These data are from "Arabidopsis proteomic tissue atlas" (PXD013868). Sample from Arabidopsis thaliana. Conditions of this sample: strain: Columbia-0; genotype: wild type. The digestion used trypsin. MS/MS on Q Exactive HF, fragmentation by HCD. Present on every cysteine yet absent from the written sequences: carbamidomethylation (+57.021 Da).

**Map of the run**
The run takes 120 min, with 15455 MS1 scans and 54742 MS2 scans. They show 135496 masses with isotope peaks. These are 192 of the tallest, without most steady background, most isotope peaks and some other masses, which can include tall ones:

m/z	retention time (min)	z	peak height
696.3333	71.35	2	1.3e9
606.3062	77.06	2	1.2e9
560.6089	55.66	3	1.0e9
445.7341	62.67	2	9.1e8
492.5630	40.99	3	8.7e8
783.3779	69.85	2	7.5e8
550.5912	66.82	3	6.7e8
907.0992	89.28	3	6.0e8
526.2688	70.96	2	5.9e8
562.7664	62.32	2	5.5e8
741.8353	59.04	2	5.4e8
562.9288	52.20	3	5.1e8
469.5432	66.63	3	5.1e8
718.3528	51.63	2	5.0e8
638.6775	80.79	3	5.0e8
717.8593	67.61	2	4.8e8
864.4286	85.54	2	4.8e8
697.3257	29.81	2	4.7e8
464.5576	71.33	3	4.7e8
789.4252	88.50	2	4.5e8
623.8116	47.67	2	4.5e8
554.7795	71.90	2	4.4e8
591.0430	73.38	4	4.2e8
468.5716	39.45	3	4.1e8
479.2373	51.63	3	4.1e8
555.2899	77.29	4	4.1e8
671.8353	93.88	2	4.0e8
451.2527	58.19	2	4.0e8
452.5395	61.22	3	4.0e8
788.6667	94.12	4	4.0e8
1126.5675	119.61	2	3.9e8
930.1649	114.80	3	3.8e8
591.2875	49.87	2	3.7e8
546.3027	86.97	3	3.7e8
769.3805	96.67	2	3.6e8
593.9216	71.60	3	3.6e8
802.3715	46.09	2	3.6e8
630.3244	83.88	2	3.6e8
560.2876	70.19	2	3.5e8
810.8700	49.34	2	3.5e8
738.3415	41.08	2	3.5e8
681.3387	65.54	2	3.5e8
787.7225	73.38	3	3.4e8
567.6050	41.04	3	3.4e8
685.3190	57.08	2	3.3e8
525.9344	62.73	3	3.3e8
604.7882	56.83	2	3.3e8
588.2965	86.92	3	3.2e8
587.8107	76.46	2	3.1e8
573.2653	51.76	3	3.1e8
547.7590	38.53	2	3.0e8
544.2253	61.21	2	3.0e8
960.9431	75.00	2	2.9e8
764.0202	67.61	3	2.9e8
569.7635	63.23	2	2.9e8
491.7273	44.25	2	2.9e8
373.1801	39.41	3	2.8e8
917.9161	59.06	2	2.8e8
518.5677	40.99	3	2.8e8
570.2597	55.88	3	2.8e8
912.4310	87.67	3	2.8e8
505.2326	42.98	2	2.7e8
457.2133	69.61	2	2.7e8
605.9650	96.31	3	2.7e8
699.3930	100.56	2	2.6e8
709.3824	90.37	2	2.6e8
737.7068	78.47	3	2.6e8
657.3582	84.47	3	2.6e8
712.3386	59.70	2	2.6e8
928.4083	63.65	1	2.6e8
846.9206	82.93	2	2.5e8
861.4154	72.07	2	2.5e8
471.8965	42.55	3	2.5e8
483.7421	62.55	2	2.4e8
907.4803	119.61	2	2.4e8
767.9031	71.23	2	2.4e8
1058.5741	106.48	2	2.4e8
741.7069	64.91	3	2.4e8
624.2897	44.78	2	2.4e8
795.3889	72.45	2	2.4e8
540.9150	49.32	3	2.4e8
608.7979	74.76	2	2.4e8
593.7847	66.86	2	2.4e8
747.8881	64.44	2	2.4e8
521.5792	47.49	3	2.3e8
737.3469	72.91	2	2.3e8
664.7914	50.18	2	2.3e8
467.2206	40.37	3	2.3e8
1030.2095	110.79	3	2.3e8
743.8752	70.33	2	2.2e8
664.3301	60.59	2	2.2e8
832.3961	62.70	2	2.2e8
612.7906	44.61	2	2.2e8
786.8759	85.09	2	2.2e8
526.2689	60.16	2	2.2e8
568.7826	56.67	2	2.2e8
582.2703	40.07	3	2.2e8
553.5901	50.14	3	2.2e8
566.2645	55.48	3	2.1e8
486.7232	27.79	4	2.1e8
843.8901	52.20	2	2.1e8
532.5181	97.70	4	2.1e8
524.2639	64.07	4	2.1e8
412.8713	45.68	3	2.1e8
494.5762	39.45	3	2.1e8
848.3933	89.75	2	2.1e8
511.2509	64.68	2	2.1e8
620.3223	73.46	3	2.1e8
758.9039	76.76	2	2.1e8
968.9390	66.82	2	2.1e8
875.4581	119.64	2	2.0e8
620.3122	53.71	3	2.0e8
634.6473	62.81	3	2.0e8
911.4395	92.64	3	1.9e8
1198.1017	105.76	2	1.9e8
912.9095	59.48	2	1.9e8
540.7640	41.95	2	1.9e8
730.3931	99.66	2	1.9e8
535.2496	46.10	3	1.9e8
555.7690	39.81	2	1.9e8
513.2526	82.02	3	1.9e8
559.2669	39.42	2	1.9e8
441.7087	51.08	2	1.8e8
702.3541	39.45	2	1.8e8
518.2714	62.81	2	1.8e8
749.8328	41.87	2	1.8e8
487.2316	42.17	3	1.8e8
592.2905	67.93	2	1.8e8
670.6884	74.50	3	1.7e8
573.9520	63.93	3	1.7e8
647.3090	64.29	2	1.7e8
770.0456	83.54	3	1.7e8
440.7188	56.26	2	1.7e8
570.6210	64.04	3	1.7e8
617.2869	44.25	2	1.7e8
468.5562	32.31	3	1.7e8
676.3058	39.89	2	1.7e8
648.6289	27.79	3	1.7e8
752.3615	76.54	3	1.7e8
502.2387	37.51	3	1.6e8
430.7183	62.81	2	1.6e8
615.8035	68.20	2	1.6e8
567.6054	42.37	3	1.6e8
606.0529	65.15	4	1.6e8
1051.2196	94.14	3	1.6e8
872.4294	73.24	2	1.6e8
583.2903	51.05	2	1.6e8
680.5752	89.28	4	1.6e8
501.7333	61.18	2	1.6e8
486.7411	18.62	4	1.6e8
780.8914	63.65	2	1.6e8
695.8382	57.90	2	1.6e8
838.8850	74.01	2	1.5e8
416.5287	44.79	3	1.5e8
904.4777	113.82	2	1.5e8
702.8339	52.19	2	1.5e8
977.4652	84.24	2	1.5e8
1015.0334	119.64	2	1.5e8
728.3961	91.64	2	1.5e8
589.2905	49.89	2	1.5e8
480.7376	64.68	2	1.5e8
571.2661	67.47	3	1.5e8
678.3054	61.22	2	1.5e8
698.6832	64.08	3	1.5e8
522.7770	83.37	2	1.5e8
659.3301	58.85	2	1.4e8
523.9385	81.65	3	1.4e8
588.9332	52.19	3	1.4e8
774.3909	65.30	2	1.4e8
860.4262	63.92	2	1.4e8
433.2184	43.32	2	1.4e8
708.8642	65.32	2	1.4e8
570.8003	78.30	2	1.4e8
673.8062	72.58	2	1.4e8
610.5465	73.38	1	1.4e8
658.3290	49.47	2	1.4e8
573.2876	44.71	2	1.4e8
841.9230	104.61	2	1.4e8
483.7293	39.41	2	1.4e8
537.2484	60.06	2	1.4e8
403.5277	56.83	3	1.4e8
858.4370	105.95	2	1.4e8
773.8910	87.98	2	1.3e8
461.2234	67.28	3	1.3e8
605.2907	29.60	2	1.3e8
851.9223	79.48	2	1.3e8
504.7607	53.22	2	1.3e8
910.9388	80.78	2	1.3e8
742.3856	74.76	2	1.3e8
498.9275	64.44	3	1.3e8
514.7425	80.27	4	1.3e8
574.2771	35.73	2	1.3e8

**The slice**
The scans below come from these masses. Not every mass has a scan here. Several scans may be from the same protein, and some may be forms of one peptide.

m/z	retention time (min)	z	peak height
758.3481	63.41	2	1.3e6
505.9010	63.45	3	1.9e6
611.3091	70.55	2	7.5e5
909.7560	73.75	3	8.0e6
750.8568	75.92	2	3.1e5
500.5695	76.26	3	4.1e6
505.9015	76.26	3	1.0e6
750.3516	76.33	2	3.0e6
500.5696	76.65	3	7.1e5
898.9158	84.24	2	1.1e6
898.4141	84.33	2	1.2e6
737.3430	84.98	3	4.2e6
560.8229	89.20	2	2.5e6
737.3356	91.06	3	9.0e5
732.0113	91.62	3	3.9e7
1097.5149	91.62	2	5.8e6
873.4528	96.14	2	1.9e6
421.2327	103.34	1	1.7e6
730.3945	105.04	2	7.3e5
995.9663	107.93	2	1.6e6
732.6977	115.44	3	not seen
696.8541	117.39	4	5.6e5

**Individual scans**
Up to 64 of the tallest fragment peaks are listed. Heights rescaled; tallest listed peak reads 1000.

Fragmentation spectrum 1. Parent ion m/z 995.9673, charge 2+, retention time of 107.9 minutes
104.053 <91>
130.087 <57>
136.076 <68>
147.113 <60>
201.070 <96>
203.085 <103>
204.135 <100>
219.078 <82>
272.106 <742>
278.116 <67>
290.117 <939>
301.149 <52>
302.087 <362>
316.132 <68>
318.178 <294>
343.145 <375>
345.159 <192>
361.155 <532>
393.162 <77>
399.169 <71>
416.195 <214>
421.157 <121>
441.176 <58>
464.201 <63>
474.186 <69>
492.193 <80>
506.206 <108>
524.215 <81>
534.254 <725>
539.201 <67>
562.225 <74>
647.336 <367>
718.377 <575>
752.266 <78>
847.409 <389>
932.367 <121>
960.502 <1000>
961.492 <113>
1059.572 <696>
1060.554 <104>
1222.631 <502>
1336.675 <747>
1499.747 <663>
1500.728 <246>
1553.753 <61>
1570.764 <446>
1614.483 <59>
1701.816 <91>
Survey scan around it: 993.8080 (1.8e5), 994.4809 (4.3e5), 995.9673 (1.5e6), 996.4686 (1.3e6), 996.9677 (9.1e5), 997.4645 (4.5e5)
Putative IDs:
1. MSAMAYNYVLEALSENGK, confident, 99%
Source protein: Pentatricopeptide repeat-containing protein At3g49240, mitochondrial (EMB1796, Q9M3A8)
Marked peaks: 147.113 -> y1 | 204.135 -> y2 | 318.178 -> y3 | 534.254 -> y5 | 647.336 -> y6 | 718.377 -> y7 | 847.409 -> y8 | 960.502 -> y9 | 1059.572 -> y10 | 1222.631 -> y11 | 1336.675 -> y12 | 1499.747 -> y13 | 1570.764 -> y14 | 1701.816 -> y15 | 219.078 -> b2 | 290.117 -> b3 | 421.157 -> b4 | 492.193 -> b5 | 932.367 -> b8 | 130.087 -> y1-17 | 301.149 -> y3-17 | 1553.753 -> y14-17 | 201.070 -> b2-18 | 272.106 -> b3-18 | 474.186 -> b5-18 | 752.266 -> b7-17 | 393.162 -> a4 | 464.201 -> a5 | 203.085 -> internal AM | 278.116 -> internal YN | 361.155 -> internal SAMA | 441.176 -> internal YNY | 104.053 -> M immonium | 136.076 -> Y immonium

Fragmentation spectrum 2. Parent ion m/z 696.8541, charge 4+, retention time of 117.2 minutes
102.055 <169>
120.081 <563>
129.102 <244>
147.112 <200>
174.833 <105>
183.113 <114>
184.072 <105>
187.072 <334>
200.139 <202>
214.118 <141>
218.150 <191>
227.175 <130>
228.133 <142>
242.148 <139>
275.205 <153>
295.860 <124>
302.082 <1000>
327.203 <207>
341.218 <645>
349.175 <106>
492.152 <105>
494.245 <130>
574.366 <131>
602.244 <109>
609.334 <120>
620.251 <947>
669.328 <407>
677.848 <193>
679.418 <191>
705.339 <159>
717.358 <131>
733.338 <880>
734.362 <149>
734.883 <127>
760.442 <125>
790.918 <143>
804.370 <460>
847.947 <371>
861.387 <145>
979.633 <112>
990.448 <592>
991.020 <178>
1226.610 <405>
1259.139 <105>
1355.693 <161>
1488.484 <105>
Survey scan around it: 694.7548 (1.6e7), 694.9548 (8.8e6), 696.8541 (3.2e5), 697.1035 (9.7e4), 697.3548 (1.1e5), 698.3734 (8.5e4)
Putative IDs:
1. KSDSSDLAGEVNLIQGFDFADWLKK as its M+1 isotope, confident, 99%
Source protein: hypothetical protein (AT9943_LOCUS18061, A0A7G2F9N0)
Marked peaks: 147.112 -> y1 | 275.205 -> y2 | 574.366 -> y4 | 760.442 -> y6 | 1226.610 -> y10 | 677.848 -> y11^2 | 790.918 -> y13^2 | 847.947 -> y14^2 | 620.251 -> b6 | 733.338 -> b7 | 804.370 -> b8 | 861.387 -> b9 | 990.448 -> b10 | 129.102 -> y1-18 | 669.328 -> y11-17^2 | 602.244 -> b6-18 | 705.339 -> a7 | 187.072 -> internal GE | 200.139 -> internal NL-28 | 214.118 -> internal VN | 227.175 -> internal LI | 228.133 -> internal NL | 242.148 -> internal IQ | 327.203 -> internal VNL | 341.218 -> internal NLI | 102.055 -> E immonium | 120.081 -> F immonium

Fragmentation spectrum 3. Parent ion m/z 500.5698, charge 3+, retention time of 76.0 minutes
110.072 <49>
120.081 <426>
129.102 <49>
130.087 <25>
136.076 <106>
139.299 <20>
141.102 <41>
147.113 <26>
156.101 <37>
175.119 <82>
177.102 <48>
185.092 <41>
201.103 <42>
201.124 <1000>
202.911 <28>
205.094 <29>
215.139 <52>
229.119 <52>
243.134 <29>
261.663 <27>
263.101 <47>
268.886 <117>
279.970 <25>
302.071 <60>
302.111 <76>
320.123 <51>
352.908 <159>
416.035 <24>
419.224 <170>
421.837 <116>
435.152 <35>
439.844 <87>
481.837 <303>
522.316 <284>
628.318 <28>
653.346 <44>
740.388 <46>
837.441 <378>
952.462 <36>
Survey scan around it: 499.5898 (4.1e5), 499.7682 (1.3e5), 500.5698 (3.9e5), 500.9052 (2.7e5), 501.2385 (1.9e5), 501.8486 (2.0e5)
Putative IDs:
1. DIDGFDPSMPHIR, confident, 99%
Source protein: hypothetical protein (AT9943_LOCUS18061, A0A7G2F9N0)
Marked peaks: 175.119 -> y1 | 522.316 -> y4 | 261.663 -> y4^2 | 740.388 -> y6 | 837.441 -> y7 | 419.224 -> y7^2 | 952.462 -> y8 | 229.119 -> b2 | 201.124 -> a2 | 185.092 -> internal PS | 263.101 -> internal FD | 320.123 -> internal DGF | 435.152 -> internal DGFD | 110.072 -> H immonium | 120.081 -> F immonium

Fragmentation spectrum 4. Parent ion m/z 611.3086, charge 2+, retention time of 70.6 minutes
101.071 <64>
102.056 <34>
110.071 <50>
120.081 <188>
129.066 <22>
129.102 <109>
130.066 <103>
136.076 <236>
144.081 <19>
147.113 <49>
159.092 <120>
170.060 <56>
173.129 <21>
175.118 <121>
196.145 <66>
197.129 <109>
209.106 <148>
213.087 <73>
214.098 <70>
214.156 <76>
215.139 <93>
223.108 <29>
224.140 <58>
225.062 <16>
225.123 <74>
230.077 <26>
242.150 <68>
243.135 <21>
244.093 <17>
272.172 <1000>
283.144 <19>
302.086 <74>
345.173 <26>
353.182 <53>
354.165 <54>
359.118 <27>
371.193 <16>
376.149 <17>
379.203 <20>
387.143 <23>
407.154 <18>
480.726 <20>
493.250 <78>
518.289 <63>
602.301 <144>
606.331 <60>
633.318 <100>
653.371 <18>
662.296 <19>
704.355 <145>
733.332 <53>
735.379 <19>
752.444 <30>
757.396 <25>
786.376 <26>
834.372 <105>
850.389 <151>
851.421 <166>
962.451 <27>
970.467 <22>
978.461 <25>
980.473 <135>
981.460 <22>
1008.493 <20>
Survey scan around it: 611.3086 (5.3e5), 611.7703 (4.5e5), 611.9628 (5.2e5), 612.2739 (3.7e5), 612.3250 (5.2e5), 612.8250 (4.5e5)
Putative IDs:
1. QLEFADEITR, confident, 99%
Source protein: hypothetical protein (AT9943_LOCUS18061, A0A7G2F9N0)
Marked peaks: 175.118 -> y1 | 518.289 -> y4 | 633.318 -> y5 | 704.355 -> y6 | 851.421 -> y7 | 980.473 -> y8 | 242.150 -> b2 | 371.193 -> b3 | 962.451 -> y8-18 | 224.140 -> b2-18 | 225.123 -> b2-17 | 353.182 -> b3-18 | 354.165 -> b3-17 | 101.071 -> a1 | 214.156 -> a2 | 602.301 -> precursor-18^2 | 102.056 -> E immonium | 120.081 -> F immonium

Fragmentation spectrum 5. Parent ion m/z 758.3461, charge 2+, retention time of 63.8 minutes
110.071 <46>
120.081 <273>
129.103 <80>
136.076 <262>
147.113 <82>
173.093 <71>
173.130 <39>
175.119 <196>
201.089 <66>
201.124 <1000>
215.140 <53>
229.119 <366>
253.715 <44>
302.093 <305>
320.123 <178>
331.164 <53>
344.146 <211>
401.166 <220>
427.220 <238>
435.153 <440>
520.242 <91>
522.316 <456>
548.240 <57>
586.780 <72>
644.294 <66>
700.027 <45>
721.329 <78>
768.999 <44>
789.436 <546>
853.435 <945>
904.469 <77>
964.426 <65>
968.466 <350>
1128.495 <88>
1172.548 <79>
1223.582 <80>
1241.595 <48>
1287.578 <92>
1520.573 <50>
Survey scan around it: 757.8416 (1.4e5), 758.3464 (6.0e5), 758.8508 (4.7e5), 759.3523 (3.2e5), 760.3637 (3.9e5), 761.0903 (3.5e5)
Relative to scan 3, the neutral mass is about 15.99 Da heavier. Shared peaks include scan 3's b2, y1 and y4. Shifted by that mass, divided by the ion's charge: that scan's y7 to 853.435, y7^2 to 427.220, y8 to 968.466.
Putative IDs:
1. DIDGFDPSM[Oxidation]PHIR, confident, 99%
Source protein: hypothetical protein (AT9943_LOCUS18061, A0A7G2F9N0)
Marked peaks: 175.119 -> y1 | 522.316 -> y4 | 853.435 -> y7 | 427.220 -> y7^2 | 968.466 -> y8 | 1172.548 -> y10 | 586.780 -> y10^2 | 1287.578 -> y11 | 644.294 -> y11^2 | 229.119 -> b2 | 344.146 -> b3 | 401.166 -> b4 | 548.240 -> b5 | 789.436 -> y7-64 | 904.469 -> y8-64 | 1223.582 -> y11-64 | 201.124 -> a2 | 520.242 -> a5 | 320.123 -> internal DGF | 435.153 -> internal DGFD | 110.071 -> H immonium | 120.081 -> F immonium

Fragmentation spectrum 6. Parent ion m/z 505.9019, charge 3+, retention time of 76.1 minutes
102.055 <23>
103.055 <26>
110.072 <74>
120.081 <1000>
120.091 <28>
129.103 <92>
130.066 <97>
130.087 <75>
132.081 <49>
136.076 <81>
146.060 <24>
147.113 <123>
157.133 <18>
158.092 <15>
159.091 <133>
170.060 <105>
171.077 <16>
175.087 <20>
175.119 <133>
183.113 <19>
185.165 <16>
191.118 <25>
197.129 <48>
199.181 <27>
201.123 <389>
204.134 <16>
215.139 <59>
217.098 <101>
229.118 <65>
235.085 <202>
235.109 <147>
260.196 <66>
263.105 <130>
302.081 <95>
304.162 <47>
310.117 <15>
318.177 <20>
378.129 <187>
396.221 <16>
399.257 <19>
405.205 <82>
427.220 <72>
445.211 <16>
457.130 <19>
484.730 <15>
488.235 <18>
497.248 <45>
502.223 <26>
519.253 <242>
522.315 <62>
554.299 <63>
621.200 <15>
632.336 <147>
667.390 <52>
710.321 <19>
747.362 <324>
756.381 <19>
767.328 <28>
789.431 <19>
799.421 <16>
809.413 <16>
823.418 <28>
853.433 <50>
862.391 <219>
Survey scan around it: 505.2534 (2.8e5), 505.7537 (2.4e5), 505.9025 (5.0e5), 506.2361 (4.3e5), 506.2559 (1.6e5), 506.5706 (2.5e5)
Same neutral mass as scan 5, in a different charge state, but 12 min later. The peaks in common include that scan's b2, y1, y4, y7 and y7^2.
Putative IDs:
1. DIDGFDPSM[Oxidation]PHIR, confident, 99%
Source protein: hypothetical protein (AT9943_LOCUS18061, A0A7G2F9N0)
Marked peaks: 175.119 -> y1 | 522.315 -> y4 | 756.381 -> y6 | 853.433 -> y7 | 427.220 -> y7^2 | 484.730 -> y8^2 | 229.118 -> b2 | 158.092 -> y1-17 | 789.431 -> y7-64 | 201.123 -> a2 | 110.072 -> H immonium | 120.081 -> F immonium

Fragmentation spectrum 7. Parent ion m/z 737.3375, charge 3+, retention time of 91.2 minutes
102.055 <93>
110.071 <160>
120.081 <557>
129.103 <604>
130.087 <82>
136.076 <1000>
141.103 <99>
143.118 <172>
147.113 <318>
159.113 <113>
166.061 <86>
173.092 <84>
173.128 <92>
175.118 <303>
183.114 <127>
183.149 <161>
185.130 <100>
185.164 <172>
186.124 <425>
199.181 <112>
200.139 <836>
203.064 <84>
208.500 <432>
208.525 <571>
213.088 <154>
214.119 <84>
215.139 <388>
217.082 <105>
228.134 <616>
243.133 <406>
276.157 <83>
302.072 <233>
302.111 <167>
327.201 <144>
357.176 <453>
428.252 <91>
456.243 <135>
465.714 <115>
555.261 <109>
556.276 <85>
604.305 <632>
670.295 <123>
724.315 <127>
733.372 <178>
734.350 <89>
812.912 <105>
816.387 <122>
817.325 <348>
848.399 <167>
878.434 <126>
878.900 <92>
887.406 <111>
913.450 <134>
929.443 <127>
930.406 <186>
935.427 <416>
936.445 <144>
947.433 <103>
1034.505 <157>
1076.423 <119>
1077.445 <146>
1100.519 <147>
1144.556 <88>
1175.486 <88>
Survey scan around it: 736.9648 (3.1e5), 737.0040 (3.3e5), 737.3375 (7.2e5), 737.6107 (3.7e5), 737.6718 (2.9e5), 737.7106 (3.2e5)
Putative IDs:
1. NVKPDEYTYGLLM[Oxidation]DTCFK, probable, 90%
Source protein: Pentatricopeptide repeat-containing protein At3g49240, mitochondrial (EMB1796, Q9M3A8)
Marked peaks: 147.113 -> y1 | 555.261 -> y4 | 670.295 -> y5 | 817.325 -> y6 | 930.406 -> y7 | 465.714 -> y7^2 | 1100.519 -> y9 | 214.119 -> b2 | 947.433 -> b8 | 878.900 -> b15^2 | 129.103 -> y1-18 | 130.087 -> y1-17 | 929.443 -> b8-18 | 186.124 -> a2 | 102.055 -> E immonium | 120.081 -> F immonium | 136.076 -> Y immonium

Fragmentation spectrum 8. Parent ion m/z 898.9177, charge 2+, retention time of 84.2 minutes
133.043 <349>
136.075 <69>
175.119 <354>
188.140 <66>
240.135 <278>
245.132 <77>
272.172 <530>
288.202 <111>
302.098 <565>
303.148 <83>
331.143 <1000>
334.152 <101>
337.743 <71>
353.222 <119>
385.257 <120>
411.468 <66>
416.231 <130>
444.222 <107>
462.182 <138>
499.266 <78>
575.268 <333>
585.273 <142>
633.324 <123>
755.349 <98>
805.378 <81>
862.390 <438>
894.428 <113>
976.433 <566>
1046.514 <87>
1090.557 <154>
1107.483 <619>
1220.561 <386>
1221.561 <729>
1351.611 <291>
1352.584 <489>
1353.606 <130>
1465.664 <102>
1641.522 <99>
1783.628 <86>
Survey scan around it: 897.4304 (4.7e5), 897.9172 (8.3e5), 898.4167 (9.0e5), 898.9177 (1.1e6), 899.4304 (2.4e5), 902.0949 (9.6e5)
Putative IDs:
1. IGCLMLMNGGDESELR as its M+2 isotope, confident, 99%
Source protein: Probable aspartyl protease At4g16563 (At4g16563, Q940R4)
Marked peaks: 175.119 -> y1 | 288.202 -> y2 | 633.324 -> y5 | 805.378 -> y7 | 862.390 -> y8 | 976.433 -> y9 | 1107.483 -> y10 | 1220.561 -> y11 | 1351.611 -> y12 | 331.143 -> b3 | 444.222 -> b4 | 575.268 -> b5 | 303.148 -> a3 | 416.231 -> a4 | 245.132 -> internal LM | 302.098 -> internal GDE | 462.182 -> internal GCLM | 133.043 -> C(cam) immonium | 1221.561 -> y11+i

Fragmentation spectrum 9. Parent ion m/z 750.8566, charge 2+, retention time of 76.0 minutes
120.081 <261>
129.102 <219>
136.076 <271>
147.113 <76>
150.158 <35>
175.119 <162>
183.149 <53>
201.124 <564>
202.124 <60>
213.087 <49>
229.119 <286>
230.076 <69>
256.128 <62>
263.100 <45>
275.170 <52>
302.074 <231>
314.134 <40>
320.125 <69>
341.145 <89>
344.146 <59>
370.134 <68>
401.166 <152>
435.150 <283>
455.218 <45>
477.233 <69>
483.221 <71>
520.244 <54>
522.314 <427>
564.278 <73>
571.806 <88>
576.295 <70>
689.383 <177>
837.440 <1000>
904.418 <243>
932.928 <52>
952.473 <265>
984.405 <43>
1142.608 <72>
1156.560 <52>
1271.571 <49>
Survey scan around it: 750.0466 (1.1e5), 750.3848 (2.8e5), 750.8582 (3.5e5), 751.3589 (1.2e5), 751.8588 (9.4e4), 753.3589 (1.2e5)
Putative IDs:
1. DIDGFDPSMPHIR as its M+1 isotope, confident, 99%
Source protein: hypothetical protein (AT9943_LOCUS18061, A0A7G2F9N0)
Marked peaks: 175.119 -> y1 | 522.314 -> y4 | 837.440 -> y7 | 952.473 -> y8 | 1156.560 -> y10 | 1271.571 -> y11 | 229.119 -> b2 | 344.146 -> b3 | 401.166 -> b4 | 201.124 -> a2 | 213.087 -> internal DP | 320.125 -> internal DGF | 435.150 -> internal DGFD | 120.081 -> F immonium

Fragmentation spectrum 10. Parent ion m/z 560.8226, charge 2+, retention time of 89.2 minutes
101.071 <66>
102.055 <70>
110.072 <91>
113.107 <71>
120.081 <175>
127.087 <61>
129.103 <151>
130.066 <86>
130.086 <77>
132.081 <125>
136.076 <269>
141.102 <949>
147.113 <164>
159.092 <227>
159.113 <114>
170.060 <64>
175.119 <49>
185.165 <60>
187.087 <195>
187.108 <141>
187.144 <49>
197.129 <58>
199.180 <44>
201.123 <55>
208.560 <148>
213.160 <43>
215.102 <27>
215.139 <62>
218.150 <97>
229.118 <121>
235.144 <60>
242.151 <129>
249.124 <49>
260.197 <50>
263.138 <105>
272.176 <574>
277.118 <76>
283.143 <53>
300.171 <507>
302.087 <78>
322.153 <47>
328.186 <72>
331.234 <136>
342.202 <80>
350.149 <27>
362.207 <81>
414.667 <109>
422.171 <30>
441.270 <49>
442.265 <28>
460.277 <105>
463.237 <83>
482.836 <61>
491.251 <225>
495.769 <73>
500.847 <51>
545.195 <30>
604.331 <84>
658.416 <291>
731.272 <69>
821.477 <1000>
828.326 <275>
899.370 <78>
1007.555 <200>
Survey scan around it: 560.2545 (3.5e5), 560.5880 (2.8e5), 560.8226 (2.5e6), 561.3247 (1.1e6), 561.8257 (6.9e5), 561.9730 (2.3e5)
Putative IDs:
1. IWYVVEIAK, confident, 99%
Source protein: Nitrate reductase [NADH] 1 (NIA1, P11832)
Marked peaks: 147.113 -> y1 | 218.150 -> y2 | 331.234 -> y3 | 460.277 -> y4 | 658.416 -> y6 | 821.477 -> y7 | 1007.555 -> y8 | 300.171 -> b2 | 463.237 -> b3 | 129.103 -> y1-18 | 130.086 -> y1-17 | 201.123 -> y2-17 | 442.265 -> y4-18 | 495.769 -> y8-17^2 | 272.176 -> a2 | 229.118 -> internal VE | 235.144 -> internal YV-28 | 263.138 -> internal YV | 322.153 -> internal WY-28 | 328.186 -> internal VVE | 342.202 -> internal VEI | 350.149 -> internal WY | 362.207 -> internal YVV | 441.270 -> internal VVEI | 491.251 -> internal YVVE | 102.055 -> E immonium | 136.076 -> Y immonium | 159.092 -> W immonium

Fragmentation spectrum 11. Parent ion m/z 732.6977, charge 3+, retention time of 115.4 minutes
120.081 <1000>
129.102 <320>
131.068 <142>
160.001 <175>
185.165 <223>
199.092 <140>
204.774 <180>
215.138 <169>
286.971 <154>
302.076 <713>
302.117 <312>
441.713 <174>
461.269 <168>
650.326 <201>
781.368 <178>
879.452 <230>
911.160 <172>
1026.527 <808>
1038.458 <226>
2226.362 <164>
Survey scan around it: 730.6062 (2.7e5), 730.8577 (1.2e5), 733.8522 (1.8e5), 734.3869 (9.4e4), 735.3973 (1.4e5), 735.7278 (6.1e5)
Putative IDs:
1. HNPSTIMTSSLFSSMLNSLK as its M+1 isotope, probable, 90%
Source protein: Protein ILITYHIA (ILA, F4I893)
Marked peaks: 461.269 -> y4 | 879.452 -> y8 | 1026.527 -> y9 | 650.326 -> b6 | 781.368 -> b7 | 441.713 -> b8^2 | 129.102 -> y1-18 | 1038.458 -> b10-18 | 215.138 -> internal TI | 120.081 -> F immonium

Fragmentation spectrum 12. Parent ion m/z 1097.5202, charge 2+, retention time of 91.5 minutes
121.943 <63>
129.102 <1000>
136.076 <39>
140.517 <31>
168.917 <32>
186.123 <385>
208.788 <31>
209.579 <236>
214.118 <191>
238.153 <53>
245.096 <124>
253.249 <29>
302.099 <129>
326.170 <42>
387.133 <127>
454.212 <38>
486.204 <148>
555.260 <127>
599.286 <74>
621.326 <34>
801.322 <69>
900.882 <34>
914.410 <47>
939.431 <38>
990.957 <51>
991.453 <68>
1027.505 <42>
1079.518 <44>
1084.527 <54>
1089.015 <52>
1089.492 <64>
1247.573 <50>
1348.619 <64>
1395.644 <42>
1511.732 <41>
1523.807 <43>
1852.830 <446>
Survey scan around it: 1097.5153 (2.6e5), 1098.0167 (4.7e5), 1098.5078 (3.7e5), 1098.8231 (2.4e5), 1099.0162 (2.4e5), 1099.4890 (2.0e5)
Putative IDs:
1. NVKPDEYTYGLLMDTCFK, probable, 90%
Source protein: Pentatricopeptide repeat-containing protein At3g49240, mitochondrial (EMB1796, Q9M3A8)
Marked peaks: 454.212 -> y3 | 555.260 -> y4 | 801.322 -> y6 | 914.410 -> y7 | 1027.505 -> y8 | 1084.527 -> y9 | 1247.573 -> y10 | 1348.619 -> y11 | 1852.830 -> y15 | 990.957 -> y16^2 | 214.118 -> b2 | 129.102 -> y1-18 | 186.123 -> a2 | 1089.015 -> precursor-17^2 | 136.076 -> Y immonium | 991.453 -> y16^2+i

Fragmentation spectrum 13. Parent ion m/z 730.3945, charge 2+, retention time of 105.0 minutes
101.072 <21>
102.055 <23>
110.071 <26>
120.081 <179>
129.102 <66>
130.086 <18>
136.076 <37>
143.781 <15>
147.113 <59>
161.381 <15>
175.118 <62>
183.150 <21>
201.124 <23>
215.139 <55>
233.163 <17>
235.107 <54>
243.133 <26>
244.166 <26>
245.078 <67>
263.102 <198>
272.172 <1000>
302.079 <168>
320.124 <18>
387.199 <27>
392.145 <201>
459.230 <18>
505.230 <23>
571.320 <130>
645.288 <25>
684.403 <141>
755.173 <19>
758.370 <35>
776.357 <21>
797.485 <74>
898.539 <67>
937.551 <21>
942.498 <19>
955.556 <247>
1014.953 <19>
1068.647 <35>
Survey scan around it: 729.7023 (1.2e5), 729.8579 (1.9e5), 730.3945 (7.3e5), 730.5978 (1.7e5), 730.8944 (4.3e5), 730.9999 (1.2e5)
Putative IDs:
1. FDELGTLLAIDPR, confident, 99%
Source protein: COP9 signalosome complex subunit 4 (CSN4, Q8L5U0)
Marked peaks: 175.118 -> y1 | 272.172 -> y2 | 387.199 -> y3 | 571.320 -> y5 | 684.403 -> y6 | 797.485 -> y7 | 898.539 -> y8 | 955.556 -> y9 | 1068.647 -> y10 | 263.102 -> b2 | 392.145 -> b3 | 505.230 -> b4 | 937.551 -> y9-18 | 645.288 -> b6-18 | 758.370 -> b7-18 | 942.498 -> b9-18 | 235.107 -> a2 | 215.139 -> internal TL | 243.133 -> internal EL | 245.078 -> internal DE | 102.055 -> E immonium | 120.081 -> F immonium

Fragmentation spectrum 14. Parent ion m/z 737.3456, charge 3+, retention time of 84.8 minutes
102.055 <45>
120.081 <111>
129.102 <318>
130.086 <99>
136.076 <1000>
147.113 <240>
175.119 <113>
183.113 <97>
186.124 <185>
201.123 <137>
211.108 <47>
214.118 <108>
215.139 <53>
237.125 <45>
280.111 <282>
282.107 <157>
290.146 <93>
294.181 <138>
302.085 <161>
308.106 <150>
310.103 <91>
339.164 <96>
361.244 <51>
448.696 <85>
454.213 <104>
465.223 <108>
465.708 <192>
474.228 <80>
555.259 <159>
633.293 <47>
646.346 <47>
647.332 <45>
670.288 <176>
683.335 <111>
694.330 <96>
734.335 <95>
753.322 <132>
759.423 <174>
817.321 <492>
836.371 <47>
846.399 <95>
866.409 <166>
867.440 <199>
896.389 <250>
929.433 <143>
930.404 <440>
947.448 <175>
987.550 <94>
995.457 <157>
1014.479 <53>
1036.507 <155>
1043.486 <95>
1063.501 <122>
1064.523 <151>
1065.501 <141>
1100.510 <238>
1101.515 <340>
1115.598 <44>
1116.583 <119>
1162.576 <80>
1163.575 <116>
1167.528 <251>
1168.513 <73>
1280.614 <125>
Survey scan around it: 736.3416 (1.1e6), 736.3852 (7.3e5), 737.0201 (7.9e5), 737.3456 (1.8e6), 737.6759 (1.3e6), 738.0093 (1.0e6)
Same precursor as scan 7, but 6 min earlier. Recurring here: scan 7's b8, y1, y4, y5, y6, y7, y7^2 and y9.
Putative IDs:
1. NVKPDEYTYGLLM[Oxidation]DTCFK, confident, 99%
Source protein: Pentatricopeptide repeat-containing protein At3g49240, mitochondrial (EMB1796, Q9M3A8)
Marked peaks: 147.113 -> y1 | 294.181 -> y2 | 454.213 -> y3 | 555.259 -> y4 | 670.288 -> y5 | 817.321 -> y6 | 930.404 -> y7 | 465.708 -> y7^2 | 1043.486 -> y8 | 1100.510 -> y9 | 214.118 -> b2 | 683.335 -> b6 | 846.399 -> b7 | 947.448 -> b8 | 474.228 -> b8^2 | 1167.528 -> b10 | 1280.614 -> b11 | 129.102 -> y1-18 | 130.086 -> y1-17 | 753.322 -> y6-64 | 866.409 -> y7-64 | 1036.507 -> y9-64 | 929.433 -> b8-18 | 465.223 -> b8-18^2 | 186.124 -> a2 | 280.111 -> internal CF-28 | 308.106 -> internal CF | 102.055 -> E immonium | 120.081 -> F immonium | 136.076 -> Y immonium

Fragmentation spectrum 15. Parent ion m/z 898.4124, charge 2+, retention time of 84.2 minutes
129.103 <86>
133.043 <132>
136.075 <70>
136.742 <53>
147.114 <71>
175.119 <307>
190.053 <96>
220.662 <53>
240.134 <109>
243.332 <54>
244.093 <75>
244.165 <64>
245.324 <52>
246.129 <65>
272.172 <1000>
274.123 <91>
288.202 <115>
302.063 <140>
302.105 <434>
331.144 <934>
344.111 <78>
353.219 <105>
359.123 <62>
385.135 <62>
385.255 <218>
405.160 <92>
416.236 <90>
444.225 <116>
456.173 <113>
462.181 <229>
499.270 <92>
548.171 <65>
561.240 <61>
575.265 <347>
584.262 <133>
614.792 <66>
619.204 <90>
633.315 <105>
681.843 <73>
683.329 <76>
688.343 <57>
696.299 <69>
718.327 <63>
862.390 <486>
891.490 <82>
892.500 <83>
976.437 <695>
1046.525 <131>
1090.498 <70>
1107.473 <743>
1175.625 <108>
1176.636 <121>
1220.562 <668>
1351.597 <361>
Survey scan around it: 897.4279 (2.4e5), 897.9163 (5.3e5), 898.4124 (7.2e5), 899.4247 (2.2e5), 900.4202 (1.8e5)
Putative IDs:
1. IGCLMLMNGGDESELR as its M+1 isotope, confident, 99%
Source protein: Probable aspartyl protease At4g16563 (At4g16563, Q940R4)
Marked peaks: 175.119 -> y1 | 288.202 -> y2 | 633.315 -> y5 | 862.390 -> y8 | 976.437 -> y9 | 1107.473 -> y10 | 1220.562 -> y11 | 1351.597 -> y12 | 331.144 -> b3 | 444.225 -> b4 | 575.265 -> b5 | 688.343 -> b6 | 274.123 -> internal CL | 405.160 -> internal CLM | 462.181 -> internal GCLM | 133.043 -> C(cam) immonium

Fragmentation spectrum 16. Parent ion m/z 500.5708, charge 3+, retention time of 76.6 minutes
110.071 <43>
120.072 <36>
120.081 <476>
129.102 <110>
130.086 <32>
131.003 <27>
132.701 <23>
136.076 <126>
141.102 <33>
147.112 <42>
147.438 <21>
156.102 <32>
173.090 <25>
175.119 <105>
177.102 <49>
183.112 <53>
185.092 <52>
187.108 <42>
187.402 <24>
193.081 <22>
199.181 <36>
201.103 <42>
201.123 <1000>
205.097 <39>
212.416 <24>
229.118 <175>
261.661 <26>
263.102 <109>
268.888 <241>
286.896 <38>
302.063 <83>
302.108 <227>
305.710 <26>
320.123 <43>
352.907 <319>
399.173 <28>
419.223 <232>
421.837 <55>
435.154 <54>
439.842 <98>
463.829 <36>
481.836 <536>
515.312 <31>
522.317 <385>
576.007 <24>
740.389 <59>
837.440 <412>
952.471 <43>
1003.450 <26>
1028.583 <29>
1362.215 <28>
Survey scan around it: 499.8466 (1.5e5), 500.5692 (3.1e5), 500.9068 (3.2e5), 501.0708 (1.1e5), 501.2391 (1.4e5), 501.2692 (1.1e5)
The same precursor as scan 3. Shared peaks include scan 3's b2, y1, y4, y4^2, y6, y7, y7^2 and y8.
Putative IDs:
1. DIDGFDPSMPHIR, confident, 99%
Source protein: hypothetical protein (AT9943_LOCUS18061, A0A7G2F9N0)
Marked peaks: 175.119 -> y1 | 522.317 -> y4 | 261.661 -> y4^2 | 740.389 -> y6 | 837.440 -> y7 | 419.223 -> y7^2 | 952.471 -> y8 | 229.118 -> b2 | 201.123 -> a2 | 177.102 -> internal GF-28 | 185.092 -> internal PS | 205.097 -> internal GF | 263.102 -> internal FD | 320.123 -> internal DGF | 435.154 -> internal DGFD | 110.071 -> H immonium | 120.081 -> F immonium

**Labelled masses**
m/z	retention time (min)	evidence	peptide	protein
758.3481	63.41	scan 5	DIDGFDPSM[Oxidation]PHIR	hypothetical protein (A0A7G2F9N0)
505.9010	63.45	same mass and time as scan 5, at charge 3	DIDGFDPSM[Oxidation]PHIR	hypothetical protein (A0A7G2F9N0)
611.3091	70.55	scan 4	QLEFADEITR	hypothetical protein (A0A7G2F9N0)
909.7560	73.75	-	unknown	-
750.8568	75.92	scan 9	DIDGFDPSMPHIR as its M+1 isotope	hypothetical protein (A0A7G2F9N0)
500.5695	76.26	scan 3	DIDGFDPSMPHIR	hypothetical protein (A0A7G2F9N0)
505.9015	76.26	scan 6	DIDGFDPSM[Oxidation]PHIR	hypothetical protein (A0A7G2F9N0)
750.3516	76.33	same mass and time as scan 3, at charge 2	DIDGFDPSMPHIR	hypothetical protein (A0A7G2F9N0)
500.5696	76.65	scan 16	DIDGFDPSMPHIR	hypothetical protein (A0A7G2F9N0)
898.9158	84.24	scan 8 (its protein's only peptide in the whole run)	IGCLMLMNGGDESELR as its M+2 isotope	At4g16563 (rests on one peptide)
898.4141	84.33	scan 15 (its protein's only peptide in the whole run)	IGCLMLMNGGDESELR as its M+1 isotope	At4g16563 (rests on one peptide)
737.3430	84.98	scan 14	NVKPDEYTYGLLM[Oxidation]DTCFK	EMB1796
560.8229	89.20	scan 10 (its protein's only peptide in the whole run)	IWYVVEIAK	NIA1 (rests on one peptide)
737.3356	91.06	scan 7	NVKPDEYTYGLLM[Oxidation]DTCFK	EMB1796
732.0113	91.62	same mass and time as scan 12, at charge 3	NVKPDEYTYGLLMDTCFK	EMB1796
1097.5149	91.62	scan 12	NVKPDEYTYGLLMDTCFK	EMB1796
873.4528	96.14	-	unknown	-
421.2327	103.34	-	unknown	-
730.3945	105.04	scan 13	FDELGTLLAIDPR	CSN4
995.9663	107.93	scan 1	MSAMAYNYVLEALSENGK	EMB1796
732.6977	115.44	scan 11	HNPSTIMTSSLFSSMLNSLK as its M+1 isotope	ILA
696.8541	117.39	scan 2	KSDSSDLAGEVNLIQGFDFADWLKK as its M+1 isotope	hypothetical protein (A0A7G2F9N0)

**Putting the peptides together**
- Scans 1, 7, 12 and 14: 2 peptides of Pentatricopeptide repeat-containing protein At3g49240, mitochondrial (EMB1796, Q9M3A8). These scans cover residues 308-325 and 415-432 of its 629 residues.
- Scans 2, 3, 4, 5, 6, 9 and 16: 3 peptides of hypothetical protein (AT9943_LOCUS18061, A0A7G2F9N0). These scans cover residues 178-187, 224-236 and 414-438 of its 521 residues.